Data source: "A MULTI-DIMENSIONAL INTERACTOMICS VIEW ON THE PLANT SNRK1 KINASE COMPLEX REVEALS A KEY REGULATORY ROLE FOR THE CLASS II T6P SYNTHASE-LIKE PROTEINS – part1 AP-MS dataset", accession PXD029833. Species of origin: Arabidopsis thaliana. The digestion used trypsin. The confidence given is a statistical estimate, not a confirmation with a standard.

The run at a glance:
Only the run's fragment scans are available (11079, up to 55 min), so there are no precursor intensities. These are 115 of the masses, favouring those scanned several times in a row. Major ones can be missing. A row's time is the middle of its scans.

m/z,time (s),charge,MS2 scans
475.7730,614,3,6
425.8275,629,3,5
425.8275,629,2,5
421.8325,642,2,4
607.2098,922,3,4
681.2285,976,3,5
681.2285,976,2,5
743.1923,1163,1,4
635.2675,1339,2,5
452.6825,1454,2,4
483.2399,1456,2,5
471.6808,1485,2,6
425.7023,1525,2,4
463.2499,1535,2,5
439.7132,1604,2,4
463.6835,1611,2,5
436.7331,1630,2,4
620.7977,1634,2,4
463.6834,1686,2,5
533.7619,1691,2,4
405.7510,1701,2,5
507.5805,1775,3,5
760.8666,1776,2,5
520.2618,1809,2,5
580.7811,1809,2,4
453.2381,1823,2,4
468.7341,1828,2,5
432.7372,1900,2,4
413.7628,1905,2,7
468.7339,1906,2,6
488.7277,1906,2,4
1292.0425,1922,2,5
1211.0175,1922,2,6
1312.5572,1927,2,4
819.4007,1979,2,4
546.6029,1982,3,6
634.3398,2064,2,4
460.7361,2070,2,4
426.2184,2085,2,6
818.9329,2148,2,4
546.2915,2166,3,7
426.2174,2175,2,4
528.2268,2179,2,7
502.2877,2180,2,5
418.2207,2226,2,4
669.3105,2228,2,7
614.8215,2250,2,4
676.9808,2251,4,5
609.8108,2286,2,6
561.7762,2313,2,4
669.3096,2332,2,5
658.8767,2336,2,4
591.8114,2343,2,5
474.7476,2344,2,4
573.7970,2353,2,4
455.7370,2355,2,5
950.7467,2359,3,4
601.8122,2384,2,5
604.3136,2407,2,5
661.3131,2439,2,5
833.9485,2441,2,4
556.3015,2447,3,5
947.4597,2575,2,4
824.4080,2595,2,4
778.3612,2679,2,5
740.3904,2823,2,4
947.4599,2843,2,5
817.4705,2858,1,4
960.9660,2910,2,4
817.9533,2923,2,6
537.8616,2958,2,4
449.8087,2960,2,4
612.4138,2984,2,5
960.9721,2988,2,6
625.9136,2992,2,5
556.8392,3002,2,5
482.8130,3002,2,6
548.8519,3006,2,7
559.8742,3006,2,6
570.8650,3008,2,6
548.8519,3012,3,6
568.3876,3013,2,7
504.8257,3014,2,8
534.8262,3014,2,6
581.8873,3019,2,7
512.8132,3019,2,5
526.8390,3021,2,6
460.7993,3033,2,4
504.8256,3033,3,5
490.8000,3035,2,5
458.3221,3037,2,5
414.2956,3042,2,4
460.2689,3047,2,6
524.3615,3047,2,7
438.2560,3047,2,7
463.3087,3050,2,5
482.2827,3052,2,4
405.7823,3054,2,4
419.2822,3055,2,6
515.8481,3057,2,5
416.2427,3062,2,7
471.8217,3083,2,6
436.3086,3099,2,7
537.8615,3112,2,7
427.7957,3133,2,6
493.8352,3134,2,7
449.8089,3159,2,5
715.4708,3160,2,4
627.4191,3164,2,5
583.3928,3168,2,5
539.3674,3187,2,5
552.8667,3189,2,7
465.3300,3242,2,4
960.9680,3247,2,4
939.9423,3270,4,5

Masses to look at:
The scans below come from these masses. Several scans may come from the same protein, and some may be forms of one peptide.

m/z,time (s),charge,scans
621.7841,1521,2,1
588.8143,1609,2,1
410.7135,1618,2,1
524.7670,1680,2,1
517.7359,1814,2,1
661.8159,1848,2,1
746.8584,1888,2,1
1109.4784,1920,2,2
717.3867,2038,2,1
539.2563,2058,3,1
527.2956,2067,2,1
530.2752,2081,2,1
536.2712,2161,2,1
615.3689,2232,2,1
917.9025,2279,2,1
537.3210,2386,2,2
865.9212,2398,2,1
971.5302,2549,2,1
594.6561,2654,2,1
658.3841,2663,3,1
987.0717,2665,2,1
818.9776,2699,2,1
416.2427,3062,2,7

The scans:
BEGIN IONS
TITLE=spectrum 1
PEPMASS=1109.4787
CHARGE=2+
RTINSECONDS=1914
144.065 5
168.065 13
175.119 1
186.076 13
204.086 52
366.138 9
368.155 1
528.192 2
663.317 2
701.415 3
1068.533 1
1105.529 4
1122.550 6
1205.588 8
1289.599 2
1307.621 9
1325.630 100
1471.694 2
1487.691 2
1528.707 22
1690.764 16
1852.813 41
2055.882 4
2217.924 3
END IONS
Labelled peaks: nothing assigned
Candidate peptides: no peptide assigned

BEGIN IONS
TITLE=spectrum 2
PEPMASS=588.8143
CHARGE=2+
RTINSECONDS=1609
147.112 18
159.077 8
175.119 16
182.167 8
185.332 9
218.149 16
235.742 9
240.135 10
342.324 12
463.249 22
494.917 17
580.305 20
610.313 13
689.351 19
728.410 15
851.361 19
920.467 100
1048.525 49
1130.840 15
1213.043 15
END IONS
Labelled peaks: y1+ +K (147.112), y2+ +A (218.149), y5+ +SSA (463.249), y9+ (920.467), y10+ +Q (1048.525), b2-NH3+ (240.135), p-NH3++ (580.305), internal-SA (159.077)
Candidate peptides:
1. KQSEQLSSAAK (prob. 0.99)
Source protein: AT5g35440/MOK9_2 (NOT10, Q93ZI7)

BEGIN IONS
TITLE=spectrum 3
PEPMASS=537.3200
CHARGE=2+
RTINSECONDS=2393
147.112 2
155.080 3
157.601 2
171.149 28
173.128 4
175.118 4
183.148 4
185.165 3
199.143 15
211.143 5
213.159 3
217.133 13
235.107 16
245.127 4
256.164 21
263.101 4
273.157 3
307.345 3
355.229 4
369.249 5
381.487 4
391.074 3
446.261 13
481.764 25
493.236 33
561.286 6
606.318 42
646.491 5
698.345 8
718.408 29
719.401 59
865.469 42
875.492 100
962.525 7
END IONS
Labelled peaks: y1+ +R (175.118), y5+ (493.236), y6+ +L (606.318), y7+ +L (719.401), y9+ +GV (875.492), b2+ +VV (199.143), b3+ +G (256.164), b4+ +V (355.229), y2-NH3+ (245.127), a2+ (171.149), internal-VL-CO (185.165), internal-VL (213.159), internal-VGVL (369.249)
Candidate peptides:
1. VVGVLLGSSSR (prob. 0.99)
Source protein: 26S proteasome non-ATPase regulatory subunit 7 homolog A (RPN8A, O24412) (or a close relative)

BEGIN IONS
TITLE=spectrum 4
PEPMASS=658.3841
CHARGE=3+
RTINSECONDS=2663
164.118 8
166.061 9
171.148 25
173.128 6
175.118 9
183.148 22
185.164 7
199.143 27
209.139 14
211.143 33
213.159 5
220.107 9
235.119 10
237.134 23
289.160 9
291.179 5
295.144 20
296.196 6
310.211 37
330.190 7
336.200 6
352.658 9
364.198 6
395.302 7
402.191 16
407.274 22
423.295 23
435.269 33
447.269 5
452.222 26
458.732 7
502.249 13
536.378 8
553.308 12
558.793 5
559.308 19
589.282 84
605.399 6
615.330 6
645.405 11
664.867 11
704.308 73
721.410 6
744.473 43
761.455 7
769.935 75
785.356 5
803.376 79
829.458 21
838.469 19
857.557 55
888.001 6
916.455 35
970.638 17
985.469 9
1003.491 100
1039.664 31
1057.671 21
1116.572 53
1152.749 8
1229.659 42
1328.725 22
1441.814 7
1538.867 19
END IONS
Labelled peaks: y1+ +R (175.118), y2+ +N (289.160), y3+ +Y (452.222), y4+ +H (589.282), y4++ (295.144), y5+ +D (704.308), y5++ (352.658), y6+ +V (803.376), y6++ (402.191), y7+ +I (916.455), y7++ (458.732), y8+ +S (1003.491), y8++ (502.249), y9+ +L (1116.572), y9++ (558.793), y10+ +L (1229.659), y10++ (615.330), y11+ +V (1328.725), y11++ (664.867), y12+ +L (1441.814), y12++ (721.410), y13+ +P (1538.867), y13++ (769.935), y14++ +H (838.469), y14+++ (559.308), y15++ +V (888.001), b2+ +VV (199.143), b4+ +VH (435.269), b6+ +PL (645.405), b7+ +V (744.473), b8+ +L (857.557), b9+ +L (970.638), b10+ +S (1057.671), b14++ (761.455), y14-H2O++ (829.458), b10-H2O+ (1039.664), b11-H2O+ (1152.749), a2+ (171.148), a4+ (407.274), internal-PL-CO (183.148), internal-LV-CO (185.164), internal-VH-CO (209.139), internal-PL (211.143), internal-LV (213.159), internal-HP (235.119), internal-VH (237.134), internal-PLV (310.211), internal-VVH (336.200), internal-PLVL (423.295), internal-VHPL (447.269), internal-PLVLL (536.378)
Candidate peptides:
1. VVVHPLVLLSIVDHYNR (prob. 0.99)
Source protein: 26S proteasome non-ATPase regulatory subunit 7 homolog A (RPN8A, O24412)

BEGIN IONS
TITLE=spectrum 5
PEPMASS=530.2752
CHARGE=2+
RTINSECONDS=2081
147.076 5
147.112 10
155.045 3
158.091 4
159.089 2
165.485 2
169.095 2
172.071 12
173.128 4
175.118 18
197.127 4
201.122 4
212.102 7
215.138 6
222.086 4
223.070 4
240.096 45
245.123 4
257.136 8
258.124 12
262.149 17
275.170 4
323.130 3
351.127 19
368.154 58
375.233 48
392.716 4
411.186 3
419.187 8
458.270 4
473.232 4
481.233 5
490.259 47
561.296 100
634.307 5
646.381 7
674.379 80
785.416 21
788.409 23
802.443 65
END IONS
Labelled peaks: y1+ +R (175.118), y2+ +S (262.149), y3+ +L (375.233), y4+ +D (490.259), y5+ +A (561.296), y6+ +L (674.379), y7+ +Q (802.443), y1-NH3+ (158.091), y2-NH3+ (245.123), y4-NH3+ (473.232), y7-NH3+ (785.416), y7-H2O++ (392.716), b2-H2O+ (240.096), b3-H2O+ (368.154), b4-H2O+ (481.233), internal-LS-CO (173.128), internal-LS (201.122)
Candidate peptides:
1. EQQLADLSR (prob. 0.99)
Source protein: Mitogen-activated protein kinase kinase 4 (MKK4, O80397)

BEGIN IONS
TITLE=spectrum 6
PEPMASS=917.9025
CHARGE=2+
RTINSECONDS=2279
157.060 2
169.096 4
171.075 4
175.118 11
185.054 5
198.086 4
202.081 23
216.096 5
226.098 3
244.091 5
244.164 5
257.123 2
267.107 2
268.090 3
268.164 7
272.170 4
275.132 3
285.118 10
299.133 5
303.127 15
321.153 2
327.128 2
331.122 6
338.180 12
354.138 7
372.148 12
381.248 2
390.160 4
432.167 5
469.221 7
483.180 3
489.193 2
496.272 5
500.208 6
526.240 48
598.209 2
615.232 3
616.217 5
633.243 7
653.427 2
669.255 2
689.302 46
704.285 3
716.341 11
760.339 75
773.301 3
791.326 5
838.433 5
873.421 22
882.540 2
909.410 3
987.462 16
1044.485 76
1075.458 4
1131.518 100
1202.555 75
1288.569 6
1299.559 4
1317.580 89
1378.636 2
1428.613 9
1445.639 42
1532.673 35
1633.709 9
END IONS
Labelled peaks: y1+ +R (175.118), y2+ +Y (338.180), y3+ +M (469.221), y4+ +G (526.240), y5+ +Y (689.302), y6+ +A (760.339), y7+ +I (873.421), y8+ +N (987.462), y9+ +G (1044.485), y10+ +S (1131.518), y11+ +A (1202.555), y12+ +D (1317.580), y13+ +Q (1445.639), y14+ +S (1532.673), y15+ +T (1633.709), b2+ +SN (202.081), b3+ +T (303.127), b4+ +S (390.160), b6+ +QD (633.243), b7+ +A (704.285), b11+ (1075.458), y2-NH3+ (321.153), y12-H2O+ (1299.559), y13-NH3+ (1428.613), b2-NH3+ (185.054), b3-H2O+ (285.118), b4-H2O+ (372.148), b5-H2O+ (500.208), b6-H2O+ (615.232), b6-NH3+ (616.217), b8-H2O+ (773.301), a3+ (275.132), internal-NT-H2O (198.086), internal-NT (216.096), internal-QD (244.091), internal-SQD (331.122), internal-TSQD (432.167)
Candidate peptides:
1. SNTSQDASGNIAYGMYR (prob. 0.99)
Source protein: Uncharacterized protein F15G16.80 (F15G16.80, Q9M369)

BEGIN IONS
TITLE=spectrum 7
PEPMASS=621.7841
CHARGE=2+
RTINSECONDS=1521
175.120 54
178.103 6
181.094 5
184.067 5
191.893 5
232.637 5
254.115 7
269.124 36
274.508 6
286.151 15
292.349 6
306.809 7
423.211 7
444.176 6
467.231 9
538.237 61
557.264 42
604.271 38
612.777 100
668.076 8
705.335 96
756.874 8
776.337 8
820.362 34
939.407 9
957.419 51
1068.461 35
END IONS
Labelled peaks: y1+ +R (175.120), y3+ +YE (467.231), y5+ +TH (705.335), y6+ +D (820.362), y7+ +H (957.419), y8++ +R (557.264), b2+ +ER (286.151), b3+ +H (423.211), b4+ +D (538.237), b6+ +TH (776.337), b7+ +Y (939.407), b8+ +E (1068.461), b2-NH3+ (269.124), p-H2O++ (612.777)
Candidate peptides:
1. ERHDTHYER (prob. 0.99)
Source protein: CBF1-interacting co-repressor CIR N-terminal domain-containing protein (AN1_LOCUS10939, A0A654F1U4)

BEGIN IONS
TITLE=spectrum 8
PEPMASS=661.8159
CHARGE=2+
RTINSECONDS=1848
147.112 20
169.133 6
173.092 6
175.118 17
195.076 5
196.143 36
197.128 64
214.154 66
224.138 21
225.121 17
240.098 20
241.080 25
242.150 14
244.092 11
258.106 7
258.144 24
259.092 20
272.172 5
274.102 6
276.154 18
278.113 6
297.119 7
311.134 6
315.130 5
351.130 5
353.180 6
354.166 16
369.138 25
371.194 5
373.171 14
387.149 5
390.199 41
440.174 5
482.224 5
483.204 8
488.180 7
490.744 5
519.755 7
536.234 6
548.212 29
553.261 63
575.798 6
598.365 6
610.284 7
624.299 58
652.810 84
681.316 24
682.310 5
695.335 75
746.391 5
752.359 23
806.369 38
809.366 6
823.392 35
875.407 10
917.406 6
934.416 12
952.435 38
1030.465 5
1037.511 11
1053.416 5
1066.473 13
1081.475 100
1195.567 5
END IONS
Labelled peaks: y1+ +K (147.112), y2+ +E (276.154), y3+ +N (390.199), y4+ +Y (553.261), y5+ +A (624.299), y6+ +A (695.335), y7+ +Q (823.392), y8+ +E (952.435), y9+ +E (1081.475), b2+ +QI (242.150), b3+ +E (371.194), y2-H2O+ (258.144), y3-NH3+ (373.171), y4-NH3+ (536.234), y7-NH3+ (806.369), y8-H2O+ (934.416), b2-H2O+ (224.138), b2-NH3+ (225.121), b3-H2O+ (353.180), b3-NH3+ (354.166), b4-H2O+ (482.224), b4-NH3+ (483.204), b5-H2O+ (610.284), b6-H2O+ (681.316), b6-NH3+ (682.310), b7-H2O+ (752.359), a2+ (214.154), p-H2O++ (652.810), internal-EQ-H2O (240.098), internal-EE-H2O (241.080), internal-NE (244.092), internal-EQ (258.106), internal-EE (259.092), internal-YN (278.113), internal-EEQ-H2O (369.138), internal-EEQ (387.149)
Candidate peptides:
1. QIEEQAAYNEK (prob. 0.99)
Source protein: F28J9.12 protein (F28J9.12, Q9S9R7)

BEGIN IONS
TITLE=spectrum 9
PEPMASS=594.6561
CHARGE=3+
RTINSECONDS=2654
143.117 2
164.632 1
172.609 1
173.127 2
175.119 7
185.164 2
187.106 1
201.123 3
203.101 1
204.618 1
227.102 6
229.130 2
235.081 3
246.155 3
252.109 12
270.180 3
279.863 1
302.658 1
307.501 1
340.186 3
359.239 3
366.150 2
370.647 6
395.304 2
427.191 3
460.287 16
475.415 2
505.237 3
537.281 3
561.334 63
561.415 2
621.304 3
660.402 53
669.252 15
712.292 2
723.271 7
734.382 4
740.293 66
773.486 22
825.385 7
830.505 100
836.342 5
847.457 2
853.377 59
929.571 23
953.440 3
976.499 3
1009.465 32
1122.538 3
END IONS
Labelled peaks: y1+ +R (175.119), y2+ +A (246.155), y3+ +L (359.239), y4+ +T (460.287), y5+ +T (561.334), y6+ +V (660.402), y7+ +L (773.486), y8+ +G (830.505), y9+ +V (929.571), b2+ +NH (252.109), b3+ +N (366.150), b6+ +STD (669.252), b7+ +A (740.293), b7++ (370.647), b8+ +L (853.377), b8++ (427.191), b10+ +VG (1009.465), b10++ (505.237), b11+ +L (1122.538), y2-NH3+ (229.130), b2-NH3+ (235.081), b7-NH3+ (723.271), b8-NH3+ (836.342), a8+ (825.385), internal-VT-CO (173.127), internal-VT (201.123), internal-TT (203.101), internal-LVG (270.180)
Candidate peptides:
1. NHNSTDALVGLVTTLAR (prob. 0.99)
Source protein: Signal recognition particle subunit SRP72 (At1g67680, Q9FXD4)

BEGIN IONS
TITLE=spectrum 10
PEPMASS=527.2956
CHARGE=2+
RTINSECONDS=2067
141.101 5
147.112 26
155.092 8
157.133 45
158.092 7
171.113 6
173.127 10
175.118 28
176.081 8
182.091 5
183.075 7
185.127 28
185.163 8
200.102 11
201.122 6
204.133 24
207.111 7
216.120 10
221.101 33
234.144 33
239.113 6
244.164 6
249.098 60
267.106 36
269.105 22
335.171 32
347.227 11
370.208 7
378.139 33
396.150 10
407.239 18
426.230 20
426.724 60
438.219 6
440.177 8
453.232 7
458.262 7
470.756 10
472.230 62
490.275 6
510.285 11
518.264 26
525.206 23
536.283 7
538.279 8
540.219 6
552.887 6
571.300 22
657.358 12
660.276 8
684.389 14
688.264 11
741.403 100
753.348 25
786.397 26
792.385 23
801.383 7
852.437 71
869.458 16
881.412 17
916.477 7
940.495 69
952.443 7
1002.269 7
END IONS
Labelled peaks: y1+ +K (147.112), y2+ +G (204.133), y3+ +M (335.171), y4+ +H (472.230), y5+ +V (571.300), y6+ +L (684.389), y7+ +G (741.403), y8+ +Q (869.458), y9+ +A (940.495), y9++ (470.756), b2+ +IA (185.127), b4+ +QG (370.208), y8-NH3+ (852.437), y8-NH3++ (426.724), a2+ (157.133), internal-GL (171.113), internal-AQ (200.102), internal-HM (269.105), internal-GLVH (407.239)
Candidate peptides:
1. IAQGLVHMGK (prob. 0.99)
Source protein: 26S proteasome non-ATPase regulatory subunit 2 homolog A (RPN1A, Q9SIV2)

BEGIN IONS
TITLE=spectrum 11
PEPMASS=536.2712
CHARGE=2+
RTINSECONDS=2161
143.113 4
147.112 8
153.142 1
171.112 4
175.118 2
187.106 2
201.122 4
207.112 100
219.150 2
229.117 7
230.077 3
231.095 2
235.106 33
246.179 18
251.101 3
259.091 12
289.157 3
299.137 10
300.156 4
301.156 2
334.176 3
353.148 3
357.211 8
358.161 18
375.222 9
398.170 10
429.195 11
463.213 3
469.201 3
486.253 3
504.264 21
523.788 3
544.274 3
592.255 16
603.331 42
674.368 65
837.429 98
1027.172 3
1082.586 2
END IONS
Labelled peaks: y1+ +K (147.112), y2+ +V (246.179), y3+ +E (375.222), y4+ +E (504.264), y5+ +V (603.331), y6+ +A (674.368), y7+ +Y (837.429), b2+ +AY (235.106), b3+ +Y (398.170), b4+ +A (469.201), y3-H2O+ (357.211), y4-H2O+ (486.253), a2+ (207.112), internal-AV (171.112), internal-VE-CO (201.122), internal-VE (229.117), internal-EE-CO (231.095), internal-EE (259.091), internal-AVE (300.156), internal-YAV (334.176), internal-VEE (358.161), internal-AVEE (429.195), internal-YAVE (463.213)
Candidate peptides:
1. AYYAVEEVK (prob. 0.99)
Source protein: 26S proteasome non-ATPase regulatory subunit 7 homolog A (RPN8A, O24412) (or a close relative)

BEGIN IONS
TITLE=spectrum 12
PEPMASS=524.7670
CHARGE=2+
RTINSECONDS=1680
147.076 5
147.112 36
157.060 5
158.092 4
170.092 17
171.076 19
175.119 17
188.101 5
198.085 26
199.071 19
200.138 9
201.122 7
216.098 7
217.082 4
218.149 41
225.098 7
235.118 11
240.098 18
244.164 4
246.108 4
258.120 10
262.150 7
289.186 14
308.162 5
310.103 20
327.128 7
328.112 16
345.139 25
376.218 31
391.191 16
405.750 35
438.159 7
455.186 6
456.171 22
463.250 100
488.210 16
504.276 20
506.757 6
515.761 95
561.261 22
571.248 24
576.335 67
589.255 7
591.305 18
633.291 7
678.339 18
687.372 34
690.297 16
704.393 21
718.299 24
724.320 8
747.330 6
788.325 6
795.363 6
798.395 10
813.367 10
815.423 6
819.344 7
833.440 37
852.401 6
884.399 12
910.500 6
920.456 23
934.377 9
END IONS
Against scan 2, the neutral mass is about 128.09 Da lighter. The peaks in common include scan 2's y1+, y2+ and y5+.
Labelled peaks: y1+ +K (147.112), y2+ +A (218.149), y3+ +A (289.186), y4+ +S (376.218), y5+ +S (463.250), y6+ +L (576.335), y7+ +Q (704.393), y8+ +E (833.440), b2+ +QS (216.098), b3+ +E (345.139), y2-H2O+ (200.138), y2-NH3+ (201.122), y7-NH3+ (687.372), y8-H2O+ (815.423), b2-H2O+ (198.085), b2-NH3+ (199.071), b3-H2O+ (327.128), b3-NH3+ (328.112), b4-H2O+ (455.186), b4-NH3+ (456.171), b8-H2O+ (813.367), a2+ (188.101), p-H2O++ (515.761), internal-SE (217.082), internal-SSA (246.108)
Candidate peptides:
1. QSEQLSSAAK (prob. 0.99)
Source protein: AT5g35440/MOK9_2 (NOT10, Q93ZI7)
Probable co-eluting peptide: RDSETESSSSLESR (3+, m/z 523.90): y1+ (175.119), y2+ (262.150), y3+ (391.191), b4+ (488.210), y4+ (504.276), b5+ (589.255), y5+ (591.305), y6+ (678.339), b6+ (718.299), y8+ (852.401)

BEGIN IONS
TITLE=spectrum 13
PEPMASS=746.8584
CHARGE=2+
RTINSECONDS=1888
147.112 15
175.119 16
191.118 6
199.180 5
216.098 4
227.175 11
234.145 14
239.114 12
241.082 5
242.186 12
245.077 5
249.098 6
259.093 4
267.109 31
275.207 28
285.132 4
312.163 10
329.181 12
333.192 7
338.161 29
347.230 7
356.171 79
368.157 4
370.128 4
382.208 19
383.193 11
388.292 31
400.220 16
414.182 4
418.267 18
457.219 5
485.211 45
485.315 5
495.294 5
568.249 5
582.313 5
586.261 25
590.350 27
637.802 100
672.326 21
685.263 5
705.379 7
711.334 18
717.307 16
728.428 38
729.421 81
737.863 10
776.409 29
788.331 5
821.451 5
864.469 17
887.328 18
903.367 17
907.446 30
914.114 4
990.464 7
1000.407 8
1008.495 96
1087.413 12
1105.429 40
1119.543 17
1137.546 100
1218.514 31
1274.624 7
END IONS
Labelled peaks: y1+ +K (147.112), y2+ +K (275.207), y3+ +L (388.292), y5+ +SD (590.350), y6+ +D (705.379), y7+ +A (776.409), y8+ +M (907.446), y9+ +T (1008.495), y10+ +E (1137.546), y11+ +H (1274.624), y11++ (637.802), y12++ +F (711.334), b3+ +AFH (356.171), b4+ +E (485.211), b5+ +T (586.261), b6+ +M (717.307), b7+ +A (788.331), b8+ +D (903.367), b10+ +SD (1105.429), b11+ +L (1218.514), y4-H2O+ (485.315), y10-H2O+ (1119.543), b3-H2O+ (338.161), b5-H2O+ (568.249), b10-H2O+ (1087.413), a2+ (191.118), a4+ (457.219), p-H2O++ (737.863), internal-HE-CO (239.114), internal-LK (242.186), internal-HE-H2O (249.098), internal-HE (267.109), internal-FH (285.132), internal-HET (368.157)
Candidate peptides:
1. AFHETMADSDLKK (prob. 0.99)
Source protein: 26S proteasome non-ATPase regulatory subunit 2 homolog A (RPN1A, Q9SIV2)

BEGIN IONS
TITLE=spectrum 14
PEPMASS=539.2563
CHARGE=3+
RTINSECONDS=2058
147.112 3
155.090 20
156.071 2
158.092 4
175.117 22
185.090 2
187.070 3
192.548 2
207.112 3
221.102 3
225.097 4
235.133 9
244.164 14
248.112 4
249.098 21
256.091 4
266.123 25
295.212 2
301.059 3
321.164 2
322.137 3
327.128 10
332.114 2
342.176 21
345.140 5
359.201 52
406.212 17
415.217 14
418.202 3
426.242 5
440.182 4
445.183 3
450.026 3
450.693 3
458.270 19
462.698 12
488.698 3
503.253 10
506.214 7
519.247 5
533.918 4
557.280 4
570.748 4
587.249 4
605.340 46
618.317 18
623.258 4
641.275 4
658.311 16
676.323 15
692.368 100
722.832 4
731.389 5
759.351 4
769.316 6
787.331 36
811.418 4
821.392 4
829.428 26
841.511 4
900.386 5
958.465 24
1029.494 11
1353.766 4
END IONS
Labelled peaks: y1+ +R (175.117), y3+ +PS (359.201), y4+ +V (458.270), y5+ +F (605.340), y6+ +S (692.368), y7+ +H (829.428), y7++ (415.217), y8+ +E (958.465), b2+ +HQ (266.123), b4+ +SS (440.182), b5+ +F (587.249), b7+ +AE (787.331), b8++ +H (462.698), b9++ +S (506.214), y1-NH3+ (158.092), y3-NH3+ (342.176), y7-H2O+ (811.418), y7-H2O++ (406.212), b2-H2O+ (248.112), b2-NH3+ (249.098), b7-H2O+ (769.316), b10-H2O++ (570.748), internal-PS (185.090), internal-HS (225.097), internal-SSF (322.137)
Candidate peptides:
1. HQSSFAEHSFVPSR (prob. 0.99)
Source protein: Uncharacterized protein F15G16.80 (F15G16.80, Q9M369)

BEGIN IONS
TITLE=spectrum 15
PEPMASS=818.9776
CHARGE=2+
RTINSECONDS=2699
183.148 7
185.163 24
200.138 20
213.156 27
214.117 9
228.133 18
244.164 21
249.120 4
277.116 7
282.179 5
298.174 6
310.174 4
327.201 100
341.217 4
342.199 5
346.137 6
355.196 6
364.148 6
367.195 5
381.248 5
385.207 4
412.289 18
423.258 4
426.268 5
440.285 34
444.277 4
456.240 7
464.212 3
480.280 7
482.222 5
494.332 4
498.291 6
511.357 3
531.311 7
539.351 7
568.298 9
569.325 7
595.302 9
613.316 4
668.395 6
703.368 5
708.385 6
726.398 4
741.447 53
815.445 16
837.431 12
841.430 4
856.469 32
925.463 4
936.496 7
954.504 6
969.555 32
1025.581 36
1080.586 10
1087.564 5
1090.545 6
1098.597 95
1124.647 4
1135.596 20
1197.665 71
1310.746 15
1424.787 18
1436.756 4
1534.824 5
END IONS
Labelled peaks: y2+ +PK (244.164), y4+ +SI (444.277), y5+ +S (531.311), y7+ +PL (741.447), y8+ +D (856.469), y9+ +I (969.555), y10+ +E (1098.597), y11+ +V (1197.665), y12+ +L (1310.746), y13+ +N (1424.787), b2+ +LV (213.156), b3+ +N (327.201), b4+ +L (440.285), b5+ +V (539.351), b6+ +E (668.395), y4-H2O+ (426.268), y10-H2O+ (1080.586), b3-NH3+ (310.174), b4-NH3+ (423.258), a2+ (185.163), a4+ (412.289), a5+ (511.357), internal-NL-CO (200.138), internal-VN (214.117), internal-NL (228.133), internal-PLS (298.174), internal-LVE (342.199), internal-PLSS (385.207), internal-NLVE (456.240), internal-PLSSI (498.291)
Candidate peptides:
1. LVNLVEIDPLSSIPK (prob. 0.99)
Source protein: a variant or close relative of U2 small nuclear ribonucleoprotein A' (U2A', P43333)

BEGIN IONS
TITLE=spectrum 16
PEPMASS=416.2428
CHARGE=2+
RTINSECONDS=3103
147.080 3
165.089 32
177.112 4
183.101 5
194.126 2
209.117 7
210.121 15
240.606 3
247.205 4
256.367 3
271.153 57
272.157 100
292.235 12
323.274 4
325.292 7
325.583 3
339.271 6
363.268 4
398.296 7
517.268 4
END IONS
Labelled peaks: nothing assigned
Candidate peptides: unknown

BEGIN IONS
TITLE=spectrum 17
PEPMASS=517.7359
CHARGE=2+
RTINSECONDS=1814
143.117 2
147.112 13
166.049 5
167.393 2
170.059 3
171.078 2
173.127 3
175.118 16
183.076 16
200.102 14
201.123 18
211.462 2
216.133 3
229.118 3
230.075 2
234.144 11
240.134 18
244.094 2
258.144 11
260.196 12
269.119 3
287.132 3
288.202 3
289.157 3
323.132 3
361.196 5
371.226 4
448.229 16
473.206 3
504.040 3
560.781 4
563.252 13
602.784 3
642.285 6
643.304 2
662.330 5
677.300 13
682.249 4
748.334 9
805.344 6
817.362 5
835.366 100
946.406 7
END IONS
Labelled peaks: y1+ +R (175.118), y2+ +W (361.196), y3+ +S (448.229), y4+ +D (563.252), y5+ +N (677.300), y6+ +A (748.334), y7+ +S (835.366), b2+ +AQ (200.102), b3+ +S (287.132), y7-H2O+ (817.362), y8-NH3+ (946.406), y8-H2O++ (473.206), b2-NH3+ (183.076), internal-ND (230.075)
Candidate peptides:
1. AQSANDSWR (prob. 0.99)
Source protein: CBF1-interacting co-repressor CIR N-terminal domain-containing protein (AN1_LOCUS10939, A0A654F1U4)

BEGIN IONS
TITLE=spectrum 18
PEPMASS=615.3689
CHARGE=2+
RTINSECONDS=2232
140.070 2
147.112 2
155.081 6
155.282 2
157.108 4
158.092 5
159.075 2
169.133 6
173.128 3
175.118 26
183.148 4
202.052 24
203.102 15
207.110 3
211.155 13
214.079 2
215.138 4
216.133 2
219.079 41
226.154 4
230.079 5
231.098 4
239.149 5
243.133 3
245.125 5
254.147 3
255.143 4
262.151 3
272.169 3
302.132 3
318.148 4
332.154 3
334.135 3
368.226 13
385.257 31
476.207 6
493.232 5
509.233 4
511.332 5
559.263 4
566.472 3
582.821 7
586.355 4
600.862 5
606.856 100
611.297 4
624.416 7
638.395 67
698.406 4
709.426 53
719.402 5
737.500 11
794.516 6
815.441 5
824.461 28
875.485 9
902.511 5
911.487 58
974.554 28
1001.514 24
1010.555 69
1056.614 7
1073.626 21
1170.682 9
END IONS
Against scan 3, this peptide measures about 156.10 Da heavier. The peaks in common include scan 3's y1+, y5+, y7+ and y9+. Shifted by that mass: that scan's b4+ to 511.332 (b5+ here).
Labelled peaks: y1+ +R (175.118), y2+ +S (262.151), y5+ +GSS (493.232), y7+ +LL (719.402), y9+ +GV (875.485), y10+ +V (974.554), y11+ +V (1073.626), b5+ (511.332), b6+ +L (624.416), b7+ +L (737.500), b8+ +G (794.516), y1-H2O+ (157.108), y1-NH3+ (158.092), y2-NH3+ (245.125), y3-NH3+ (332.154), y5-NH3+ (476.207), b2-NH3+ (239.149), p-NH3++ (606.856)
Candidate peptides:
1. RVVGVLLGSSSR (prob. 0.99)
Source protein: 26S proteasome non-ATPase regulatory subunit 7 homolog A (RPN8A, O24412) (or a close relative)
Probable co-eluting peptide: AM(ox)VSDAPGVPLR (2+, m/z 614.82): b2+ (219.079), b3+ (318.148), y6+ (638.395), y7+ (709.426), y8+ (824.461), y9+ (911.487), y10+ (1010.555)

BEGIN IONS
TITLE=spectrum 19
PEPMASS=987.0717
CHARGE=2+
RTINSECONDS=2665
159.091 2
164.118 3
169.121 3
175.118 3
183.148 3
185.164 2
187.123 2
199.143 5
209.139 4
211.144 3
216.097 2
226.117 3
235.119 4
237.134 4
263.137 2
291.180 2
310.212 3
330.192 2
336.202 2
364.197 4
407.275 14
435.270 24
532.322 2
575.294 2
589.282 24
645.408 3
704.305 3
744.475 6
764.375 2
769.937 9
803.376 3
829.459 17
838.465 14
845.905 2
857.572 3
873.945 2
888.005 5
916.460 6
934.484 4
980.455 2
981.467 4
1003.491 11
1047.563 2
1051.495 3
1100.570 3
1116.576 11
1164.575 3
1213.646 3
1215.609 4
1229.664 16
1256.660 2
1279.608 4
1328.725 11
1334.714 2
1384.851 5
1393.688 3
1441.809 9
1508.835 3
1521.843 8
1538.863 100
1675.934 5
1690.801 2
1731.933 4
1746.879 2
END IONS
The same neutral mass as scan 4, at another charge and at about the same time. Shared peaks include scan 4's y9+, y10+, y11+, y12+, y13+, y13++, y14++ and y15++.
Labelled peaks: y1+ +R (175.118), y4+ +HYN (589.282), y5+ +D (704.305), y6+ +V (803.376), y7+ +I (916.460), y8+ +S (1003.491), y9+ +L (1116.576), y10+ +L (1229.664), y11+ +V (1328.725), y12+ +L (1441.809), y13+ +P (1538.863), y13++ (769.937), y14+ +H (1675.934), y14++ (838.465), y15++ +V (888.005), b2+ +VV (199.143), b4+ +VH (435.270), b5+ +P (532.322), b6+ +L (645.408), b7+ +V (744.475), b13+ (1384.851), y13-NH3+ (1521.843), y14-H2O++ (829.459), a4+ (407.275), internal-PL-CO (183.148), internal-VH-CO (209.139), internal-PL (211.144), internal-HP (235.119), internal-VH (237.134), internal-PLV (310.212), internal-VVH (336.202)
Candidate peptides:
1. VVVHPLVLLSIVDHYNR (prob. 0.99)
Source protein: 26S proteasome non-ATPase regulatory subunit 7 homolog A (RPN8A, O24412)

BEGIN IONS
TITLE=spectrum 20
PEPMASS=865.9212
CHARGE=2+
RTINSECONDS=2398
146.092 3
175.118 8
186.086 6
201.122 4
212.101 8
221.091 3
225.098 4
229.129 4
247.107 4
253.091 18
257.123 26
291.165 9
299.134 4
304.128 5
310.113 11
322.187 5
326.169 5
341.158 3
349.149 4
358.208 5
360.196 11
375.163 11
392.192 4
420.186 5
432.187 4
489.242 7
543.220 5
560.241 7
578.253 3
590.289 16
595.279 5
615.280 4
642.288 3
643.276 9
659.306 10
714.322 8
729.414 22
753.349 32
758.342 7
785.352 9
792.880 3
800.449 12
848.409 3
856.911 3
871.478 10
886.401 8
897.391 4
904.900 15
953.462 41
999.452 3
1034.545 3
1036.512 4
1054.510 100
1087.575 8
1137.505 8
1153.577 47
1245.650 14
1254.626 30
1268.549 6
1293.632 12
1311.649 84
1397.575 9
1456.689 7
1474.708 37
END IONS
Labelled peaks: y1+ +R (175.118), y3+ +AN (360.196), y4+ +E (489.242), y5+ +T (590.289), y6+ +Y (753.349), y8+ +SL (953.462), y9+ +T (1054.510), y10+ +V (1153.577), y11+ +T (1254.626), y12+ +G (1311.649), y13+ +Y (1474.708), b3+ +AGQ (257.123), b4+ +Y (420.186), b6+ +GT (578.253), y12-H2O+ (1293.632), y13-H2O+ (1456.689), y14-H2O++ (792.880), b6-H2O+ (560.241), b7-H2O+ (659.306), a3+ (229.129), a4+ (392.192), p-H2O++ (856.911), internal-GQ (186.086), internal-TV (201.122), internal-YG (221.091), internal-GQY (349.149)
Candidate peptides:
1. AGQYGTVTSLYTEANR (prob. 0.99)
Source protein: DEAD-box ATP-dependent RNA helicase 22 (RH22, Q944S1)
Probable co-eluting peptide: DHGYGLAAPSNIEMNHQYGSEFR (3+, m/z 865.05): b2+ (253.091), b3+ (310.113), y2+ (322.187), y5+ (595.279), b6+ (643.276), y6+ (758.342), b8+ (785.352), y7+ (886.401), y9+ (1137.505), y11+ (1397.575)

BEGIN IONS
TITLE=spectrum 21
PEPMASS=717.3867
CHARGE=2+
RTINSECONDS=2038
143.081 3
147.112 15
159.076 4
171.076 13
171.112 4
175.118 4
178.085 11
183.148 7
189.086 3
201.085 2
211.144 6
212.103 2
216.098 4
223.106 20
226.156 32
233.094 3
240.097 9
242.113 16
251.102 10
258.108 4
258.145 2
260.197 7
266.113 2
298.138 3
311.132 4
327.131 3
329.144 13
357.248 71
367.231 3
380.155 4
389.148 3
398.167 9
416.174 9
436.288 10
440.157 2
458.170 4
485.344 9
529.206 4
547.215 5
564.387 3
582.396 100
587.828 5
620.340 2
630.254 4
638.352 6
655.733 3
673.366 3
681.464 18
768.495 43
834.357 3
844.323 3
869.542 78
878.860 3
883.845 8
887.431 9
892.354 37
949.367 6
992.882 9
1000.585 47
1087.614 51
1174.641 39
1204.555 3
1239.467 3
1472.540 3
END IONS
Labelled peaks: y1+ +K (147.112), y2+ +L (260.197), y3+ +P (357.248), y4+ +K (485.344), y5+ +P (582.396), y6+ +V (681.464), y7+ +S (768.495), y8+ +T (869.542), y9+ +M (1000.585), y10+ +S (1087.614), y11+ +S (1174.641), y11++ (587.828), y12++ +T (638.352), b2+ +AS (159.076), b3-H2O+ (242.113), b4-H2O+ (329.144), b5-H2O+ (416.174), b6-H2O+ (547.215), b9-H2O+ (834.357), internal-ST-H2O (171.076), internal-PL-CO (183.148), internal-ST (189.086), internal-PL (211.144), internal-PK (226.156), internal-MT (233.094), internal-PKPL (436.288)
Candidate peptides:
1. ASTSSMTSVPKPLK (prob. 0.99)
Source protein: 26S proteasome non-ATPase regulatory subunit 2 homolog A (RPN1A, Q9SIV2)

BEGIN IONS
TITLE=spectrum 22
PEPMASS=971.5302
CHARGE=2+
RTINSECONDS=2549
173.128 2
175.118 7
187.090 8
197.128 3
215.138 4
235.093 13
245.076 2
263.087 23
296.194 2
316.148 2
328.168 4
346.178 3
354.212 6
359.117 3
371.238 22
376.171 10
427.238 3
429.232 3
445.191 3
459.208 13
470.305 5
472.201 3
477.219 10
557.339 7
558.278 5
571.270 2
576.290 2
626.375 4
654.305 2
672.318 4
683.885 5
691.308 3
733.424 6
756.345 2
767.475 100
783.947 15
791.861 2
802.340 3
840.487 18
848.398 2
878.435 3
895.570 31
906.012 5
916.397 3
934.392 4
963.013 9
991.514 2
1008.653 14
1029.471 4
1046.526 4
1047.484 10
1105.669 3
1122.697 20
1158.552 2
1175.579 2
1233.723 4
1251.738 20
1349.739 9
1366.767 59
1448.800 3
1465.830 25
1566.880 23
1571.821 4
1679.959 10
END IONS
Labelled peaks: y1+ +R (175.118), y3+ +PV (371.238), y4+ +V (470.305), y5+ +S (557.339), y7+ +PL (767.475), y8+ +K (895.570), y9+ +L (1008.653), y10+ +N (1122.697), y11+ +E (1251.738), y11++ (626.375), y12+ +D (1366.767), y12++ (683.885), y13+ +V (1465.830), y13++ (733.424), y14+ +T (1566.880), y14++ (783.947), y15+ +L (1679.959), y15++ (840.487), y16++ +M (906.012), b2+ +MM (263.087), b3+ +L (376.171), b4+ +T (477.219), b5+ +V (576.290), b6+ +D (691.308), b8+ +EN (934.392), b9+ +L (1047.484), b10+ +K (1175.579), b14+ (1571.821), y3-NH3+ (354.212), y10-NH3+ (1105.669), y11-H2O+ (1233.723), y12-NH3+ (1349.739), y13-NH3+ (1448.800), b2-H2O+ (245.076), b4-H2O+ (459.208), b5-H2O+ (558.278), b7-H2O+ (802.340), b8-H2O+ (916.397), b9-H2O+ (1029.471), b10-NH3+ (1158.552), a2+ (235.093), p-NH3++ (963.013), internal-VP (197.128), internal-LT (215.138), internal-VPV (296.194), internal-TVD (316.148), internal-MLT-H2O (328.168), internal-MLT (346.178), internal-DEN (359.117), internal-LTVD (429.232), internal-TVDE (445.191), internal-DENL (472.201)
Candidate peptides:
1. MMLTVDENLKPLSVPVR (prob. 0.99)
Source protein: 26S proteasome non-ATPase regulatory subunit 2 homolog A (RPN1A, Q9SIV2)

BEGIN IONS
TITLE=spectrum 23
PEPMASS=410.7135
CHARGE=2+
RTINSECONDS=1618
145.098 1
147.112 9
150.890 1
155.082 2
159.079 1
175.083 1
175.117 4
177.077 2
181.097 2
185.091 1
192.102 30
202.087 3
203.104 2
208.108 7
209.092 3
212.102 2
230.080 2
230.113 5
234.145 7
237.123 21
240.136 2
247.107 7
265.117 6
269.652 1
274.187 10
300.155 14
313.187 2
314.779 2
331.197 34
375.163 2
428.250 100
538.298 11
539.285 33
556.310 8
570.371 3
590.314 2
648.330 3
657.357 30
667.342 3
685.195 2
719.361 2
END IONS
Labelled peaks: y1+ +K (147.112), y2+ +S (234.145), y3+ +P (331.197), y4+ +P (428.250), y5+ +Q (556.310), y6+ +T (657.357), b2+ +YT (265.117), y3-H2O+ (313.187), y5-H2O+ (538.298), y5-NH3+ (539.285), y5-H2O++ (269.652), b2-H2O+ (247.107), b3-H2O+ (375.163), a2+ (237.123), internal-PS (185.091), internal-TQ-H2O (212.102), internal-TQ (230.113)
Candidate peptides:
1. YTQPPSK (prob. 0.99)
Source protein: Polypyrimidine tract-binding protein homolog 2 (At5g53180, Q9FGL9)

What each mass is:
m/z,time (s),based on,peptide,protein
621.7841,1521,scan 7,ERHDTHYER,CBF1-interacting co-repressor CIR N-terminal domain-containing protein (A0A654F1U4)
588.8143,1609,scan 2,KQSEQLSSAAK,NOT10
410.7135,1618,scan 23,YTQPPSK,At5g53180
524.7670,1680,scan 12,QSEQLSSAAK,NOT10
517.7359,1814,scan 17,AQSANDSWR,CBF1-interacting co-repressor CIR N-terminal domain-containing protein (A0A654F1U4)
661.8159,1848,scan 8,QIEEQAAYNEK,F28J9.12
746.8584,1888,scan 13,AFHETMADSDLKK,RPN1A
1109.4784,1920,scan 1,unlabelled,-
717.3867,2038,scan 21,ASTSSMTSVPKPLK,RPN1A
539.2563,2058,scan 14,HQSSFAEHSFVPSR,F15G16.80
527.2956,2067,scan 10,IAQGLVHMGK,RPN1A
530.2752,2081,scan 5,EQQLADLSR,MKK4
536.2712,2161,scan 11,AYYAVEEVK,RPN8A (or a close relative)
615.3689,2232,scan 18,RVVGVLLGSSSR,RPN8A (or a close relative)
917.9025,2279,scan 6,SNTSQDASGNIAYGMYR,F15G16.80
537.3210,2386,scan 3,VVGVLLGSSSR,RPN8A (or a close relative)
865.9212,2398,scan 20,AGQYGTVTSLYTEANR,RH22
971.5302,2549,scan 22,MMLTVDENLKPLSVPVR,RPN1A
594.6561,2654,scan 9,NHNSTDALVGLVTTLAR,Signal recognition particle subunit SRP72 (Q9FXD4)
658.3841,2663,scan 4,VVVHPLVLLSIVDHYNR,RPN8A
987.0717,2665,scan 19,VVVHPLVLLSIVDHYNR,RPN8A
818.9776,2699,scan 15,LVNLVEIDPLSSIPK,a variant or close relative of U2A'
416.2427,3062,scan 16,"likely a PEG-type polymer or detergent, in a series with steps of C2H4O",-

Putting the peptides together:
- Scans 2 and 12: 2 peptides of AT5g35440/MOK9_2 (NOT10, Q93ZI7). These scans cover residues 93-103 of its 786 residues.
- Scans 3, 4, 11, 18 and 19: 4 peptides of 26S proteasome non-ATPase regulatory subunit 7 homolog A (RPN8A, O24412). These scans cover residues 17-33, 41-52 and 144-152 of its 308 residues. 3 of the peptides could also come from a close relative.
- Scans 6 and 14: 2 peptides of Uncharacterized protein F15G16.80 (F15G16.80, Q9M369). These scans cover residues 744-757 and 1201-1217 of its 1388 residues.
- Scans 7 and 17: 2 peptides of CBF1-interacting co-repressor CIR N-terminal domain-containing protein (AN1_LOCUS10939, A0A654F1U4). These scans cover residues 123-131 and 265-273 of its 493 residues.
- Scans 10, 13, 21 and 22: 4 peptides of 26S proteasome non-ATPase regulatory subunit 2 homolog A (RPN1A, Q9SIV2). These scans cover residues 78-91, 102-114, 746-755 and 811-827 of its 891 residues.